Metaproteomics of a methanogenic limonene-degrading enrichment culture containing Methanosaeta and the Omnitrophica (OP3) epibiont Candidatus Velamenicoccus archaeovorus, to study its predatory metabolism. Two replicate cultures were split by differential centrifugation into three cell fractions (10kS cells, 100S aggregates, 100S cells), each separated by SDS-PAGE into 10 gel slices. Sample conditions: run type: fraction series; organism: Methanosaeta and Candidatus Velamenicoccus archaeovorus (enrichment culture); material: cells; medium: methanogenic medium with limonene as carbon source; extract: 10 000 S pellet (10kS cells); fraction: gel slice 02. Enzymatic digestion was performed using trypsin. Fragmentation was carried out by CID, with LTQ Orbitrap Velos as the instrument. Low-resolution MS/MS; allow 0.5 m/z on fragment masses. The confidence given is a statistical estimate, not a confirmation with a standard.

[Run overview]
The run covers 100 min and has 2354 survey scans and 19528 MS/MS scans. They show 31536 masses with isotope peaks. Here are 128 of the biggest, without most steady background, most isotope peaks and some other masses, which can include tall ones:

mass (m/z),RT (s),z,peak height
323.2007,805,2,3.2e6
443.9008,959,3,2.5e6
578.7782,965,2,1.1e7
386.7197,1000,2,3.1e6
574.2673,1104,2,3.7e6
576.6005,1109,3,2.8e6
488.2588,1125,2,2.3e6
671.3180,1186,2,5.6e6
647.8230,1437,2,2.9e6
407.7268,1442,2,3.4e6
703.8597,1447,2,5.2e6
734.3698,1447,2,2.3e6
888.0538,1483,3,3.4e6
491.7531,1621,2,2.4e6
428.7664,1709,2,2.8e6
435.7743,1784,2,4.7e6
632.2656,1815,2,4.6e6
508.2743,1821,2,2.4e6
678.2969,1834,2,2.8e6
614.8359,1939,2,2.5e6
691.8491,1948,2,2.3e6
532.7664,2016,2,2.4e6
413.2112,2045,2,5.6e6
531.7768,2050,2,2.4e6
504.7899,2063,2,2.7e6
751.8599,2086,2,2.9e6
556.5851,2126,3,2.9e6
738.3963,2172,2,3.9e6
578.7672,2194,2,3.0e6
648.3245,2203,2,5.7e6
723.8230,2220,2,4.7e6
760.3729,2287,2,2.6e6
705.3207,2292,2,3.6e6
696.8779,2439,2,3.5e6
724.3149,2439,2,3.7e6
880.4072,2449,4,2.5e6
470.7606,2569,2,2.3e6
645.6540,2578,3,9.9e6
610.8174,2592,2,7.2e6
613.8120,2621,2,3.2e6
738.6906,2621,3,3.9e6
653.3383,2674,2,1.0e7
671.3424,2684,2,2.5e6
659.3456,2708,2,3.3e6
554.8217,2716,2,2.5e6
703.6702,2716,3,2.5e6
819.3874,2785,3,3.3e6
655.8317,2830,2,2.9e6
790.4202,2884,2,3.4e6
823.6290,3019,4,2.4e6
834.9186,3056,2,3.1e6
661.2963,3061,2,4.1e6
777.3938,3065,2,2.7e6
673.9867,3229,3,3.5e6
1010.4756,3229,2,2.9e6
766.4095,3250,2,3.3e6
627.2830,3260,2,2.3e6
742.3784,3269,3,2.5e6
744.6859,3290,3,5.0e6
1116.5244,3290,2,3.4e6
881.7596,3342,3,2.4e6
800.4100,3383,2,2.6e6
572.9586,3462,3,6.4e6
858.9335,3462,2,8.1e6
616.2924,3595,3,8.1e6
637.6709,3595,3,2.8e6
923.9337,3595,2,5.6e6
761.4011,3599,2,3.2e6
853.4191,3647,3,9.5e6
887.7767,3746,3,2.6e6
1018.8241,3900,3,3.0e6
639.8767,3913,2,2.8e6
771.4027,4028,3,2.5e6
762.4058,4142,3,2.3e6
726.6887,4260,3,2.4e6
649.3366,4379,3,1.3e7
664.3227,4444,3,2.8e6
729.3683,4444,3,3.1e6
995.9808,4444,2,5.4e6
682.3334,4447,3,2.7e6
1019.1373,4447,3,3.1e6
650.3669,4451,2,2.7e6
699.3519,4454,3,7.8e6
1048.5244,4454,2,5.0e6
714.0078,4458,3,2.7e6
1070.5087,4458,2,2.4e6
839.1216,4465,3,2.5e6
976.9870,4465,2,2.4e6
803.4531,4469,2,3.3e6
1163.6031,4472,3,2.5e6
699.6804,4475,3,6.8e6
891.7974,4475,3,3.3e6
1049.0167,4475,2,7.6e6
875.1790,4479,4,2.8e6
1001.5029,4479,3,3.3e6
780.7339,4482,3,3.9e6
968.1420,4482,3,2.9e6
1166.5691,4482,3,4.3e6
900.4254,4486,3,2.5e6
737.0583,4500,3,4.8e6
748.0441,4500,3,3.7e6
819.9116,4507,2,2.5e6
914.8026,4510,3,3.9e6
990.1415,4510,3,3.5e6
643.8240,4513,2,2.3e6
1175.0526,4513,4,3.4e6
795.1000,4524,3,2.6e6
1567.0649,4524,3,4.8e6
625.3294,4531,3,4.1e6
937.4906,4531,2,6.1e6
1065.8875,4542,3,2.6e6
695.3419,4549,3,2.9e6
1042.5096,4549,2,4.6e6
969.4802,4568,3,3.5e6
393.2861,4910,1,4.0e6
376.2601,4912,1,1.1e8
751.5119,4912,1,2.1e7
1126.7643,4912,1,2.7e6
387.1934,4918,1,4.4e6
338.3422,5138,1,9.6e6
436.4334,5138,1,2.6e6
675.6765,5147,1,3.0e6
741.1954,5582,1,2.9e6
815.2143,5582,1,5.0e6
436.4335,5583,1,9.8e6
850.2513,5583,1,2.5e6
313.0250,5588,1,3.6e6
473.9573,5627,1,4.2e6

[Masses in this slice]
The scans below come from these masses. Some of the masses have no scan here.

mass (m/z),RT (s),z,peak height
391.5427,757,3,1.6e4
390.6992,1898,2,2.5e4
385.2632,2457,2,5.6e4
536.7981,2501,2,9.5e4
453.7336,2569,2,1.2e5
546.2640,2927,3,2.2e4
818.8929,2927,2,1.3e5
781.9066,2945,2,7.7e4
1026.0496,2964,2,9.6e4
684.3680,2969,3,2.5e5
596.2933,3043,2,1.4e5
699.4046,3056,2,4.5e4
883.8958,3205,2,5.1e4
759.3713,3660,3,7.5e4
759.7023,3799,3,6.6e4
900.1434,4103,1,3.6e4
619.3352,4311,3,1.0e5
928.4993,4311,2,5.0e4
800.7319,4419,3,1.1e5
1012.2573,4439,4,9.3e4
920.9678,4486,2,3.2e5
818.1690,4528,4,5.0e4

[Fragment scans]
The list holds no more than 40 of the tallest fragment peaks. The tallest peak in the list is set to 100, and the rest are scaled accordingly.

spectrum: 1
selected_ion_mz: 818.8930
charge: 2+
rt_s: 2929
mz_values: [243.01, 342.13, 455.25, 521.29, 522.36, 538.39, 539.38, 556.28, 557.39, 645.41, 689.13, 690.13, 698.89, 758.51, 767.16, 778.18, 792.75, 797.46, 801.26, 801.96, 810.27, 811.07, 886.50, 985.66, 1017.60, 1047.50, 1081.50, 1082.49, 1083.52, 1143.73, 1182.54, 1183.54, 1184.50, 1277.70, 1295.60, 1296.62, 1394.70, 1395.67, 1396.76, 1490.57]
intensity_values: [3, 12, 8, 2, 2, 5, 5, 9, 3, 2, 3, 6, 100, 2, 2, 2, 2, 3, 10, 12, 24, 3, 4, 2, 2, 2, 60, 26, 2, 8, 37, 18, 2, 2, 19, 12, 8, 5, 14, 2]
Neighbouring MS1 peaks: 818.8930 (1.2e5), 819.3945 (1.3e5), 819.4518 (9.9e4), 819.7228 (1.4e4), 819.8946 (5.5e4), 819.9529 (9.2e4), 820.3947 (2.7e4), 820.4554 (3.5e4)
Leading candidate: NQVLTPSM(ox)SSWGWK (0.90)
Peak annotations: 1081.50 (y9), 1182.54 (y10), 1295.60 (y11), 1394.70 (y12), 243.01 (b2), 342.13 (b3), 455.25 (b4), 556.28 (b5), 1490.57 (b13), 645.41 (y5-H2O), 1277.70 (y11-H2O), 538.39 (b5-H2O), 539.38 (b5-NH3), 557.39 (b5 M+1), 1082.49 (y9 M+1), 1183.54 (y10 M+1), 1296.62 (y11 M+1), 1395.67 (y12 M+1)

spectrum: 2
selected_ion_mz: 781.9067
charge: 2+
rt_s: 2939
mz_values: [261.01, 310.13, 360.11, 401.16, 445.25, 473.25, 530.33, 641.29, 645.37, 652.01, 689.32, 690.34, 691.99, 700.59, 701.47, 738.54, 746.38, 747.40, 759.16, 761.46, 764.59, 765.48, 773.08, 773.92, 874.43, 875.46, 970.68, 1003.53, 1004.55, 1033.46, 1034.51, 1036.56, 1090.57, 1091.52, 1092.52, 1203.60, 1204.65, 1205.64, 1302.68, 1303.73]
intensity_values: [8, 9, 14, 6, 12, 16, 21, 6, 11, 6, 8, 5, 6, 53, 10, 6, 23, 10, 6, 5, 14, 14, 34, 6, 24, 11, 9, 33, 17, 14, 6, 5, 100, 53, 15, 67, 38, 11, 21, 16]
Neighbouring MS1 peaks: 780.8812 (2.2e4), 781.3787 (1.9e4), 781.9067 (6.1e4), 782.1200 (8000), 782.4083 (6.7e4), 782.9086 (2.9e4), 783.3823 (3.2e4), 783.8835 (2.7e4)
Leading candidate: YPVLSEQTDEIIR (0.99)
Peak annotations: 401.16 (y3), 530.33 (y4), 645.37 (y5), 746.38 (y6), 874.43 (y7), 1003.53 (y8), 1090.57 (y9), 1203.60 (y10), 1302.68 (y11), 652.01 (y11^2), 700.59 (y12^2), 261.01 (b2), 360.11 (b3), 473.25 (b4), 689.32 (b6), 1033.46 (b9), 445.25 (a4), 773.08 (precursor-H2O^2), 747.40 (y6 M+1), 875.46 (y7 M+1), 1004.55 (y8 M+1), 1034.51 (b9 M+1), 1091.52 (y9 M+1), 1204.65 (y10 M+1), 1303.73 (y11 M+1)

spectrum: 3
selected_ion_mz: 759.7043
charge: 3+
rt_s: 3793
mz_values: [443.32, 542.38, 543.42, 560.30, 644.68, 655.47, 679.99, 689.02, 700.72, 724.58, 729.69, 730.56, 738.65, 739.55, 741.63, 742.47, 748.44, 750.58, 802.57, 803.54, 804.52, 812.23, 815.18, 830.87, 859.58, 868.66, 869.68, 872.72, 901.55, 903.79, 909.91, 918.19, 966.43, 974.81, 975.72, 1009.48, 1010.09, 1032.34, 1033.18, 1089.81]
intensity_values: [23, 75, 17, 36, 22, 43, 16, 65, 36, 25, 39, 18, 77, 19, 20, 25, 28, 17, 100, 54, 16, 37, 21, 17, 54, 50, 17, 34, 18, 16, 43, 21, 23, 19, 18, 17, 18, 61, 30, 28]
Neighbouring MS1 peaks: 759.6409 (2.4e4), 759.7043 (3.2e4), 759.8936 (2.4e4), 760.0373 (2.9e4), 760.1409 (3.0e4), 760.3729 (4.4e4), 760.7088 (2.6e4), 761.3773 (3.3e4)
Leading candidate: VDNGFDNDIRN(deam)DVFIVNPGR (0.45); else VDN(deam)GFDNDIRNDVFIVNPGR (0.40); else VDNGFDN(deam)DIRNDVFIVNPGR (0.10)
Positional isomers that this scan does not fully resolve.
Peak annotations (first sequence): 443.32 (y4), 542.38 (y5), 655.47 (y6), 802.57 (y7), 901.55 (y8), 700.72 (y12^2), 1032.34 (y18^2), 1089.81 (y19^2), 689.02 (b12^2), 738.65 (b13^2), 812.23 (b14^2), 868.66 (b15^2), 918.19 (b16^2), 679.99 (b12-H2O^2), 543.42 (y5 M+1), 803.54 (y7 M+1)

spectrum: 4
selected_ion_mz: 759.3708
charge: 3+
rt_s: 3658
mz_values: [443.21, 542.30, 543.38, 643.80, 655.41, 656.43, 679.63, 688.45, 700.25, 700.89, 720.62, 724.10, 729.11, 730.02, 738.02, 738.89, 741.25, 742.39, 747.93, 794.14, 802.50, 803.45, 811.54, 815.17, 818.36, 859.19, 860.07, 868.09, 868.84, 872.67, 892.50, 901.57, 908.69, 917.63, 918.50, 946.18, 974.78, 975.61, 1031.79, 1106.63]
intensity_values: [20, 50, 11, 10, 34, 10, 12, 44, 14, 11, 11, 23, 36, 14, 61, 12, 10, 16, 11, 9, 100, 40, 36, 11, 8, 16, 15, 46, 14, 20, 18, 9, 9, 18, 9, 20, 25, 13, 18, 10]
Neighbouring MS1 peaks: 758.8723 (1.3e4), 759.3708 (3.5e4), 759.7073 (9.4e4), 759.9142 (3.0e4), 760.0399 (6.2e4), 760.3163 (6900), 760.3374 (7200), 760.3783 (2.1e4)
Leading candidate: VDNGFDNDIRNDVFIVNPGR (0.99)
Peak annotations: 443.21 (y4), 542.30 (y5), 655.41 (y6), 802.50 (y7), 901.57 (y8), 643.80 (y11^2), 700.25 (y12^2), 815.17 (y14^2), 872.67 (y15^2), 946.18 (y16^2), 1031.79 (y18^2), 688.45 (b12^2), 738.02 (b13^2), 811.54 (b14^2), 868.09 (b15^2), 917.63 (b16^2), 729.11 (b13-H2O^2), 908.69 (b16-H2O^2), 974.78 (y17^2 or b17^2), 543.38 (y5 M+1), 656.43 (y6 M+1), 803.45 (y7 M+1)

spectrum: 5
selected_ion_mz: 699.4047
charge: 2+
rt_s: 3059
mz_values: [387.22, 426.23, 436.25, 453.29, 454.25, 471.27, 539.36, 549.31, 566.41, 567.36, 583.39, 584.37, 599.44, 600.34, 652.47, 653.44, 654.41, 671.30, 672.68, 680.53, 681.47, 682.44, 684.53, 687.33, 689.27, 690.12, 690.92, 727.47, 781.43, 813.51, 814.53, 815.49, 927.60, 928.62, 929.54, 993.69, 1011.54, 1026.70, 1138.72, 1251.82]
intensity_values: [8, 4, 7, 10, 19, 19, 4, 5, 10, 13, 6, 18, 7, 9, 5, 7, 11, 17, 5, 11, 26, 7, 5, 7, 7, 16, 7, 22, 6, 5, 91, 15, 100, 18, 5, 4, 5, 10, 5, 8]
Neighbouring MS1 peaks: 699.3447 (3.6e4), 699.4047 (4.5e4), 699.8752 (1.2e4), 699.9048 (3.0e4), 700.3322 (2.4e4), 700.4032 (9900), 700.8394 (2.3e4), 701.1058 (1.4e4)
Leading candidate: SLGNVISPQEIIK (0.99)
Peak annotations: 727.47 (y6), 814.53 (y7), 927.60 (y8), 1026.70 (y9), 599.44 (y11^2), 471.27 (b5), 584.37 (b6), 671.30 (b7), 1138.72 (b11), 1251.82 (b12), 453.29 (b5-H2O), 454.25 (b5-NH3), 566.41 (b6-H2O), 567.36 (b6-NH3), 653.44 (b7-H2O), 654.41 (b7-NH3), 815.49 (y7 M+1), 928.62 (y8 M+1)

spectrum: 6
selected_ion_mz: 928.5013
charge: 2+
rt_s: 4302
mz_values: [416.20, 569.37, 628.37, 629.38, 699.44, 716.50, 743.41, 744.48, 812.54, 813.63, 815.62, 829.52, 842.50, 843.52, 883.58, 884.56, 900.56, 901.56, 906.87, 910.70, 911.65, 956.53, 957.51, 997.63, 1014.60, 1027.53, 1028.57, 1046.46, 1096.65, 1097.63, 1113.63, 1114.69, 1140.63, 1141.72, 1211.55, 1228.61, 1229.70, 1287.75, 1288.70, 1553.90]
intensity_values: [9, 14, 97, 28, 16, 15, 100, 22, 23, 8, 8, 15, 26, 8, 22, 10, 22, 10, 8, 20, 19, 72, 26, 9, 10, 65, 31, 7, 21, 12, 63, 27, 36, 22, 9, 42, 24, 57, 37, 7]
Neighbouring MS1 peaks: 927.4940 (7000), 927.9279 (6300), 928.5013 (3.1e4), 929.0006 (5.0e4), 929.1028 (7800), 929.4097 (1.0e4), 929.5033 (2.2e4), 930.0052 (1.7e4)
Leading candidate: LIDNIFLANVDPDIQR (0.99)
Peak annotations: 416.20 (y3), 628.37 (y5), 743.41 (y6), 842.50 (y7), 956.53 (y8), 1027.53 (y9), 1140.63 (y10), 1287.75 (y11), 815.62 (y14^2), 569.37 (b5), 716.50 (b6), 829.52 (b7), 900.56 (b8), 1014.60 (b9), 1113.63 (b10), 1228.61 (b11), 1553.90 (b14), 699.44 (b6-NH3), 812.54 (b7-NH3), 883.58 (b8-NH3), 997.63 (b9-NH3), 1096.65 (b10-NH3), 629.38 (y5 M+1), 744.48 (y6 M+1), 813.63 (b7-NH3 M+1), 843.52 (y7 M+1), 884.56 (b8-NH3 M+1), 901.56 (b8 M+1), 957.51 (y8 M+1), 1028.57 (y9 M+1), 1097.63 (b10-NH3 M+1), 1114.69 (b10 M+1), 1141.72 (y10 M+1), 1229.70 (b11 M+1), 1288.70 (y11 M+1)

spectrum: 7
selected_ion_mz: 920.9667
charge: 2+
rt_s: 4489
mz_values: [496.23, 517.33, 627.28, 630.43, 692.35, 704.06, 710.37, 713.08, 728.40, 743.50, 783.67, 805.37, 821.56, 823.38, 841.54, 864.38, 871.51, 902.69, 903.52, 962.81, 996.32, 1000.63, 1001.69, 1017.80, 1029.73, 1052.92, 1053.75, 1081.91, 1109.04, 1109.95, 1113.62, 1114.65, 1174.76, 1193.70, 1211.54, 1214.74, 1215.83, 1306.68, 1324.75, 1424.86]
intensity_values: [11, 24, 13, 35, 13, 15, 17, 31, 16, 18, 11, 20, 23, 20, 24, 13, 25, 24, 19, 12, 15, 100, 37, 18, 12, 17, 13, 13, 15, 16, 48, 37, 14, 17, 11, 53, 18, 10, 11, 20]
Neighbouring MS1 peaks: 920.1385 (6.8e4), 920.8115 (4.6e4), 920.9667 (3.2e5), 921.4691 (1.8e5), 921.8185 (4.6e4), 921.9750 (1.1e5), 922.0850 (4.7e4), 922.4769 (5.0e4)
Leading candidate: EGDDPLTIEQILDQVR (0.99)
Peak annotations: 517.33 (y4), 630.43 (y5), 743.50 (y6), 871.51 (y7), 1000.63 (y8), 1113.62 (y9), 1214.74 (y10), 1424.86 (y12), 713.08 (y12^2), 627.28 (b6), 728.40 (b7), 841.54 (b8), 1211.54 (b11), 1324.75 (b12), 496.23 (b5-H2O), 710.37 (b7-H2O), 823.38 (b8-H2O), 1193.70 (b11-H2O), 1306.68 (b12-H2O), 1001.69 (y8 M+1), 1114.65 (y9 M+1), 1215.83 (y10 M+1)

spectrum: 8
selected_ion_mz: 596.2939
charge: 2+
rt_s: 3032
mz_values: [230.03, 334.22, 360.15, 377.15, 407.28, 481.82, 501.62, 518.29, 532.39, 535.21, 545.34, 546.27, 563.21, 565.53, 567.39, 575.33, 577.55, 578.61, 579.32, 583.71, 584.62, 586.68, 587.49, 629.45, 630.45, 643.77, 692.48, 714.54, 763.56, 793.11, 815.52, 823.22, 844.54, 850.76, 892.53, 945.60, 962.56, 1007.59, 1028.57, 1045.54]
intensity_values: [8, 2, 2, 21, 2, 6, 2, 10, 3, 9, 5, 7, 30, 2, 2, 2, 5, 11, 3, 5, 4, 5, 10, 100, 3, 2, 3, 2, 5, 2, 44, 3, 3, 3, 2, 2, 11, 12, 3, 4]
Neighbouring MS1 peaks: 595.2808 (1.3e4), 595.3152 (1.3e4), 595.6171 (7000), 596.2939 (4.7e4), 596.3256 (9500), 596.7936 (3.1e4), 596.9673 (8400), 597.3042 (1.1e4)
Leading candidate: DNFWPSNAIK (0.99)
Peak annotations: 532.39 (y5), 629.45 (y6), 815.52 (y7), 962.56 (y8), 481.82 (y8^2), 230.03 (b2), 377.15 (b3), 563.21 (b4), 1045.54 (b9), 945.60 (y8-NH3), 360.15 (b3-NH3), 545.34 (b4-H2O), 546.27 (b4-NH3), 1028.57 (b9-NH3), 535.21 (a4), 587.49 (precursor-H2O^2), 630.45 (y6 M+1)

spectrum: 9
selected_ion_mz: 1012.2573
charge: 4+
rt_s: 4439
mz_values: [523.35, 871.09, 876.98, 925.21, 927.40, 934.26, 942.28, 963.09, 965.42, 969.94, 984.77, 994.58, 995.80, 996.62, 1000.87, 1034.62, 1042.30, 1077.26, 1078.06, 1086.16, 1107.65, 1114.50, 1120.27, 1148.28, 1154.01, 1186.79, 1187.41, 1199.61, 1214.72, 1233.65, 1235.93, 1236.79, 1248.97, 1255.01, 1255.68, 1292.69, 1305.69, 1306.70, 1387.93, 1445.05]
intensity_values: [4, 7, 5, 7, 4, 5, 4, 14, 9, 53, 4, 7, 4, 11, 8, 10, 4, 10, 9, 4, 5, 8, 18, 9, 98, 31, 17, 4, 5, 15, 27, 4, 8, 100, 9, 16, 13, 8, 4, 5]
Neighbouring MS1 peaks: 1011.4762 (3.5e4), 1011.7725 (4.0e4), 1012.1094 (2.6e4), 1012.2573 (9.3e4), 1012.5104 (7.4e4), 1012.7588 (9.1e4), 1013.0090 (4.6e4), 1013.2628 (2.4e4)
Leading candidate: GLIGM(ox)VTQETILFNDSVKDNISYGKPGAGYDEIVDAAK picked at isotope +1 (0.75); else GLIGM(ox)VTQETILFNDSVKDN(deam)ISYGKPGAGYDEIVDAAK (0.05); else anything else (0.20)
The 1 Da shift has two readings: isotope or deamidation.
Peak annotations (first sequence): 1305.69 (y13), 871.09 (y17^2), 984.77 (y19^2), 1042.30 (y20^2), 925.21 (y26^3), 963.09 (y27^3), 1000.87 (y28^3), 1034.62 (y29^3), 1077.26 (y30^3), 1120.27 (y31^3), 1154.01 (y32^3), 1186.79 (y33^3), 1235.93 (y34^3), 1255.01 (y35^3), 1292.69 (y36^3), 1214.72 (b34^3), 1255.68 (b12-NH3)

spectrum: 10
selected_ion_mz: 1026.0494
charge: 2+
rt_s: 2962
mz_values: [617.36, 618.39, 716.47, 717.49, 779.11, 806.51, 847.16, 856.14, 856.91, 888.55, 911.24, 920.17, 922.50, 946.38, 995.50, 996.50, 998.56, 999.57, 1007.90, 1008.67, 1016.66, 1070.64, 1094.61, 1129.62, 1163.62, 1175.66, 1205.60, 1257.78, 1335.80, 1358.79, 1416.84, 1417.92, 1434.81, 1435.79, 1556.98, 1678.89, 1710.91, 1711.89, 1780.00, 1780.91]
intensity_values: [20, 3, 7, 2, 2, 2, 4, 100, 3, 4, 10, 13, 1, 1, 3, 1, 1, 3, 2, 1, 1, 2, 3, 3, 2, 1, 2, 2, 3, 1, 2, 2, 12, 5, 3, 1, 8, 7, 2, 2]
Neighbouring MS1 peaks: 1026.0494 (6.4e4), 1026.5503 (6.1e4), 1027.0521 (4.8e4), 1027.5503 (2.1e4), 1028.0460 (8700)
Leading candidate: LVQPGPTTQIQGDVPFTPR (0.99)
Peak annotations: 617.36 (y5), 716.47 (y6), 888.55 (y8), 1129.62 (y10), 1556.98 (y14), 1710.91 (y16), 856.14 (y16^2), 920.17 (y17^2), 1335.80 (b13), 1434.81 (b14), 1678.89 (b16), 1780.00 (b17), 998.56 (y9-H2O), 999.57 (y9-NH3), 847.16 (y16-H2O^2), 911.24 (y17-H2O^2), 1416.84 (b14-H2O), 618.39 (y5 M+1), 717.49 (y6 M+1), 1435.79 (b14 M+1), 1711.89 (y16 M+1), 1780.91 (b17 M+1)

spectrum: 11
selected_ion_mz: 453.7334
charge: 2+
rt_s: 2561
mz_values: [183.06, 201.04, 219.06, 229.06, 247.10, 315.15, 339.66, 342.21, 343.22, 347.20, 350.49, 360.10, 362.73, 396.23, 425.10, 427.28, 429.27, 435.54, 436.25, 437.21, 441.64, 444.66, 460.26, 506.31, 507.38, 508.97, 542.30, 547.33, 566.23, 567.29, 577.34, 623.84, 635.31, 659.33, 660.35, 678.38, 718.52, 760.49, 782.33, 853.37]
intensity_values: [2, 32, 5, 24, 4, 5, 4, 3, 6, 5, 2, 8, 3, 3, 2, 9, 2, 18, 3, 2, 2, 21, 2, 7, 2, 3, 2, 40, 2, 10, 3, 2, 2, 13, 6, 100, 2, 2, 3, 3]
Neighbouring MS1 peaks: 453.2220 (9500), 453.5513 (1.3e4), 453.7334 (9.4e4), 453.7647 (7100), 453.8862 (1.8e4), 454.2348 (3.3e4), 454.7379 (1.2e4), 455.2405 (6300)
Leading candidate: DLMSIAEK (0.99)
Peak annotations: 347.20 (y3), 460.26 (y4), 547.33 (y5), 678.38 (y6), 339.66 (y6^2), 396.23 (y7^2), 229.06 (b2), 360.10 (b3), 342.21 (b3-H2O), 429.27 (b4-H2O), 542.30 (b5-H2O), 201.04 (a2), 444.66 (precursor-H2O^2)

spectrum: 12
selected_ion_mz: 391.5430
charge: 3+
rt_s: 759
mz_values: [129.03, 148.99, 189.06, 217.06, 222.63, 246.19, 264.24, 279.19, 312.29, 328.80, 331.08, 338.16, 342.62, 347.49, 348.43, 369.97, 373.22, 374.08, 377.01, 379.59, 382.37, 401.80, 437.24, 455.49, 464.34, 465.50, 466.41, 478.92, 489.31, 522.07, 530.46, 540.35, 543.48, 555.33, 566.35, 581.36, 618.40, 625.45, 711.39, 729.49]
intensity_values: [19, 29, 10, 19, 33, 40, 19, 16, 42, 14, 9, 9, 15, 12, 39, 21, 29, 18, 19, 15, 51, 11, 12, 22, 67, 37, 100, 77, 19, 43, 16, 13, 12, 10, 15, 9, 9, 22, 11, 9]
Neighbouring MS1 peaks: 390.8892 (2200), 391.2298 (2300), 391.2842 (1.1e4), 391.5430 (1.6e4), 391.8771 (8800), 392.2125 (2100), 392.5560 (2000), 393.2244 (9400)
Leading candidate: SEKPIEQDVK (0.99)
Peak annotations: 246.19 (y2), 489.31 (y4), 618.40 (y5), 478.92 (y8^2), 543.48 (y9^2), 217.06 (b2), 555.33 (b5), 342.62 (b6^2), 464.34 (b8^2), 129.03 (y1-H2O), 189.06 (a2)

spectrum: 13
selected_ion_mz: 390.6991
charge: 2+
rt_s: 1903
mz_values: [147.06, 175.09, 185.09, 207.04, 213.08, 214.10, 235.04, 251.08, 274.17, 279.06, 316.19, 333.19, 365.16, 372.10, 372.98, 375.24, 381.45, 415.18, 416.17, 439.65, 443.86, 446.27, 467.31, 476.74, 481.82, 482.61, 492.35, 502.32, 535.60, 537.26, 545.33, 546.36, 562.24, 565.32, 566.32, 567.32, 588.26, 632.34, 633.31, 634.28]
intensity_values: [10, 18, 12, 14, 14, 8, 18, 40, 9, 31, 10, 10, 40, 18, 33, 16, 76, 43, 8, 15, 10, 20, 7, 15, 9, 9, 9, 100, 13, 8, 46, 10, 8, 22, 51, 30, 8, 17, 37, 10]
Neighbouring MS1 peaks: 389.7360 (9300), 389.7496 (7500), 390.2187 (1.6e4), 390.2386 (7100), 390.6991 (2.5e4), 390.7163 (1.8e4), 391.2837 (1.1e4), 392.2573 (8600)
Leading candidate: no confident match

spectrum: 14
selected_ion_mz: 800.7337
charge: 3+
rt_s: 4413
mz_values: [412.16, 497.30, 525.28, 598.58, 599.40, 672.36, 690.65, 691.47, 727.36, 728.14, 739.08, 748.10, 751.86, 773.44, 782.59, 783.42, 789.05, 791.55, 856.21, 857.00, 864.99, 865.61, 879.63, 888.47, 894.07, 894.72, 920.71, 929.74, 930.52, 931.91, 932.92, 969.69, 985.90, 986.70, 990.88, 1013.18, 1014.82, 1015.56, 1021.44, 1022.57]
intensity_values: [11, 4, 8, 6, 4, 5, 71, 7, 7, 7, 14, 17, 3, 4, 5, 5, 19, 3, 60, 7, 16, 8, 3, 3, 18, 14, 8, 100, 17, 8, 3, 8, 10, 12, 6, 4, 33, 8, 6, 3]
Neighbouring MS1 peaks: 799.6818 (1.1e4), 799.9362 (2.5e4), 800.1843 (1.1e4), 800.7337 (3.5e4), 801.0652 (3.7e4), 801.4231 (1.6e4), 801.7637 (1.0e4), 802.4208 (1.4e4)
Leading candidate: EGWGLFTDDPSPEDRVPTLLR (0.99)
Peak annotations: 969.69 (y8), 598.58 (y10^2), 690.65 (y12^2), 748.10 (y13^2), 856.21 (y15^2), 929.74 (y16^2), 985.90 (y17^2), 1014.82 (y18^2), 791.55 (b7), 1021.44 (b9), 412.16 (b4-H2O), 525.28 (b5-H2O), 672.36 (b6-H2O), 773.44 (b7-H2O), 888.47 (b8-H2O), 739.08 (y13-H2O^2 or y19^3), 1022.57 (b9 M+1)

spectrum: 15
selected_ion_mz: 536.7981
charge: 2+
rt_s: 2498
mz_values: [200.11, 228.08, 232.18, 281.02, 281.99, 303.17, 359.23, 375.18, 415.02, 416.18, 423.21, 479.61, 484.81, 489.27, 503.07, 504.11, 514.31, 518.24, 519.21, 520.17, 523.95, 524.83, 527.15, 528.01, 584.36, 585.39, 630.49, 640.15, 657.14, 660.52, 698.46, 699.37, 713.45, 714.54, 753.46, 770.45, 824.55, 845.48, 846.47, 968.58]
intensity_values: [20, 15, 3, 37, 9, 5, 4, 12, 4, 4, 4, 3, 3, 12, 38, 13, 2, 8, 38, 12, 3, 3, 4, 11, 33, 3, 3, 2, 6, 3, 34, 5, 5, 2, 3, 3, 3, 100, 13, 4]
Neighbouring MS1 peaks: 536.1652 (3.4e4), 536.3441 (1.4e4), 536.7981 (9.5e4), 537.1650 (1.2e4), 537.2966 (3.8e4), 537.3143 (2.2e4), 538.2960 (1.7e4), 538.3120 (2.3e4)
Leading candidate: NIFNPALAGR (0.99)
Peak annotations: 232.18 (y2), 303.17 (y3), 416.18 (y4), 584.36 (y6), 698.46 (y7), 845.48 (y8), 423.21 (y8^2), 228.08 (b2), 375.18 (b3), 489.27 (b4), 770.45 (b7), 753.46 (b7-NH3), 824.55 (b8-NH3), 200.11 (a2), 528.01 (precursor-H2O^2), 585.39 (y6 M+1), 699.37 (y7 M+1), 846.47 (y8 M+1)

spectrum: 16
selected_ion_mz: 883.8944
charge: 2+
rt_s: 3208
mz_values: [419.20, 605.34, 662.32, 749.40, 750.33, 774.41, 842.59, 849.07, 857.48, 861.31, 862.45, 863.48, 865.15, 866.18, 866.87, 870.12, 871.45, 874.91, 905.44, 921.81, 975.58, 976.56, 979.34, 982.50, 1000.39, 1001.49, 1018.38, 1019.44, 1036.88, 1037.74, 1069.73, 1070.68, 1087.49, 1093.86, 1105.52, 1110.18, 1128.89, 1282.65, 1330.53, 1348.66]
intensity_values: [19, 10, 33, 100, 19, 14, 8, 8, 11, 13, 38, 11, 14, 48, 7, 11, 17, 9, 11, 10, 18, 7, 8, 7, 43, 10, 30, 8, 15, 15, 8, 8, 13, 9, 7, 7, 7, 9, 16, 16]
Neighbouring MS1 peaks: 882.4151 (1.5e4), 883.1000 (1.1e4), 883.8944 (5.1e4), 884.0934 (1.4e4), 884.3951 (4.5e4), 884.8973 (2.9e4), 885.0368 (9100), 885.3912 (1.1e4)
Leading candidate: unassigned

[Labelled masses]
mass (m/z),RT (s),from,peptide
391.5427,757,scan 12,SEKPIEQDVK
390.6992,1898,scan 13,unassigned
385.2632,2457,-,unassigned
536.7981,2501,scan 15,NIFNPALAGR
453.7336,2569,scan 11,DLMSIAEK
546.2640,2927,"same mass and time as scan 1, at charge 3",NQVLTPSM(ox)SSWGWK
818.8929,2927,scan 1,NQVLTPSM(ox)SSWGWK
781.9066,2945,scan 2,YPVLSEQTDEIIR
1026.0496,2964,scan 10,LVQPGPTTQIQGDVPFTPR
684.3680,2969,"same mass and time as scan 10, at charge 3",LVQPGPTTQIQGDVPFTPR
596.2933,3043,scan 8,DNFWPSNAIK
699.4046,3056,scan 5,SLGNVISPQEIIK
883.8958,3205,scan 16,unassigned
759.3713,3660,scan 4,VDNGFDNDIRNDVFIVNPGR
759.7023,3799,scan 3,VDNGFDNDIRN(deam)DVFIVNPGR (site uncertain)
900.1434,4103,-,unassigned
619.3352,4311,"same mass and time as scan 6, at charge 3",LIDNIFLANVDPDIQR
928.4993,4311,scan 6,LIDNIFLANVDPDIQR
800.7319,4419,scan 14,EGWGLFTDDPSPEDRVPTLLR
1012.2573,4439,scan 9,GLIGM(ox)VTQETILFNDSVKDNISYGKPGAGYDEIVDAAK picked at isotope +1 (uncertain)
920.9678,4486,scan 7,EGDDPLTIEQILDQVR
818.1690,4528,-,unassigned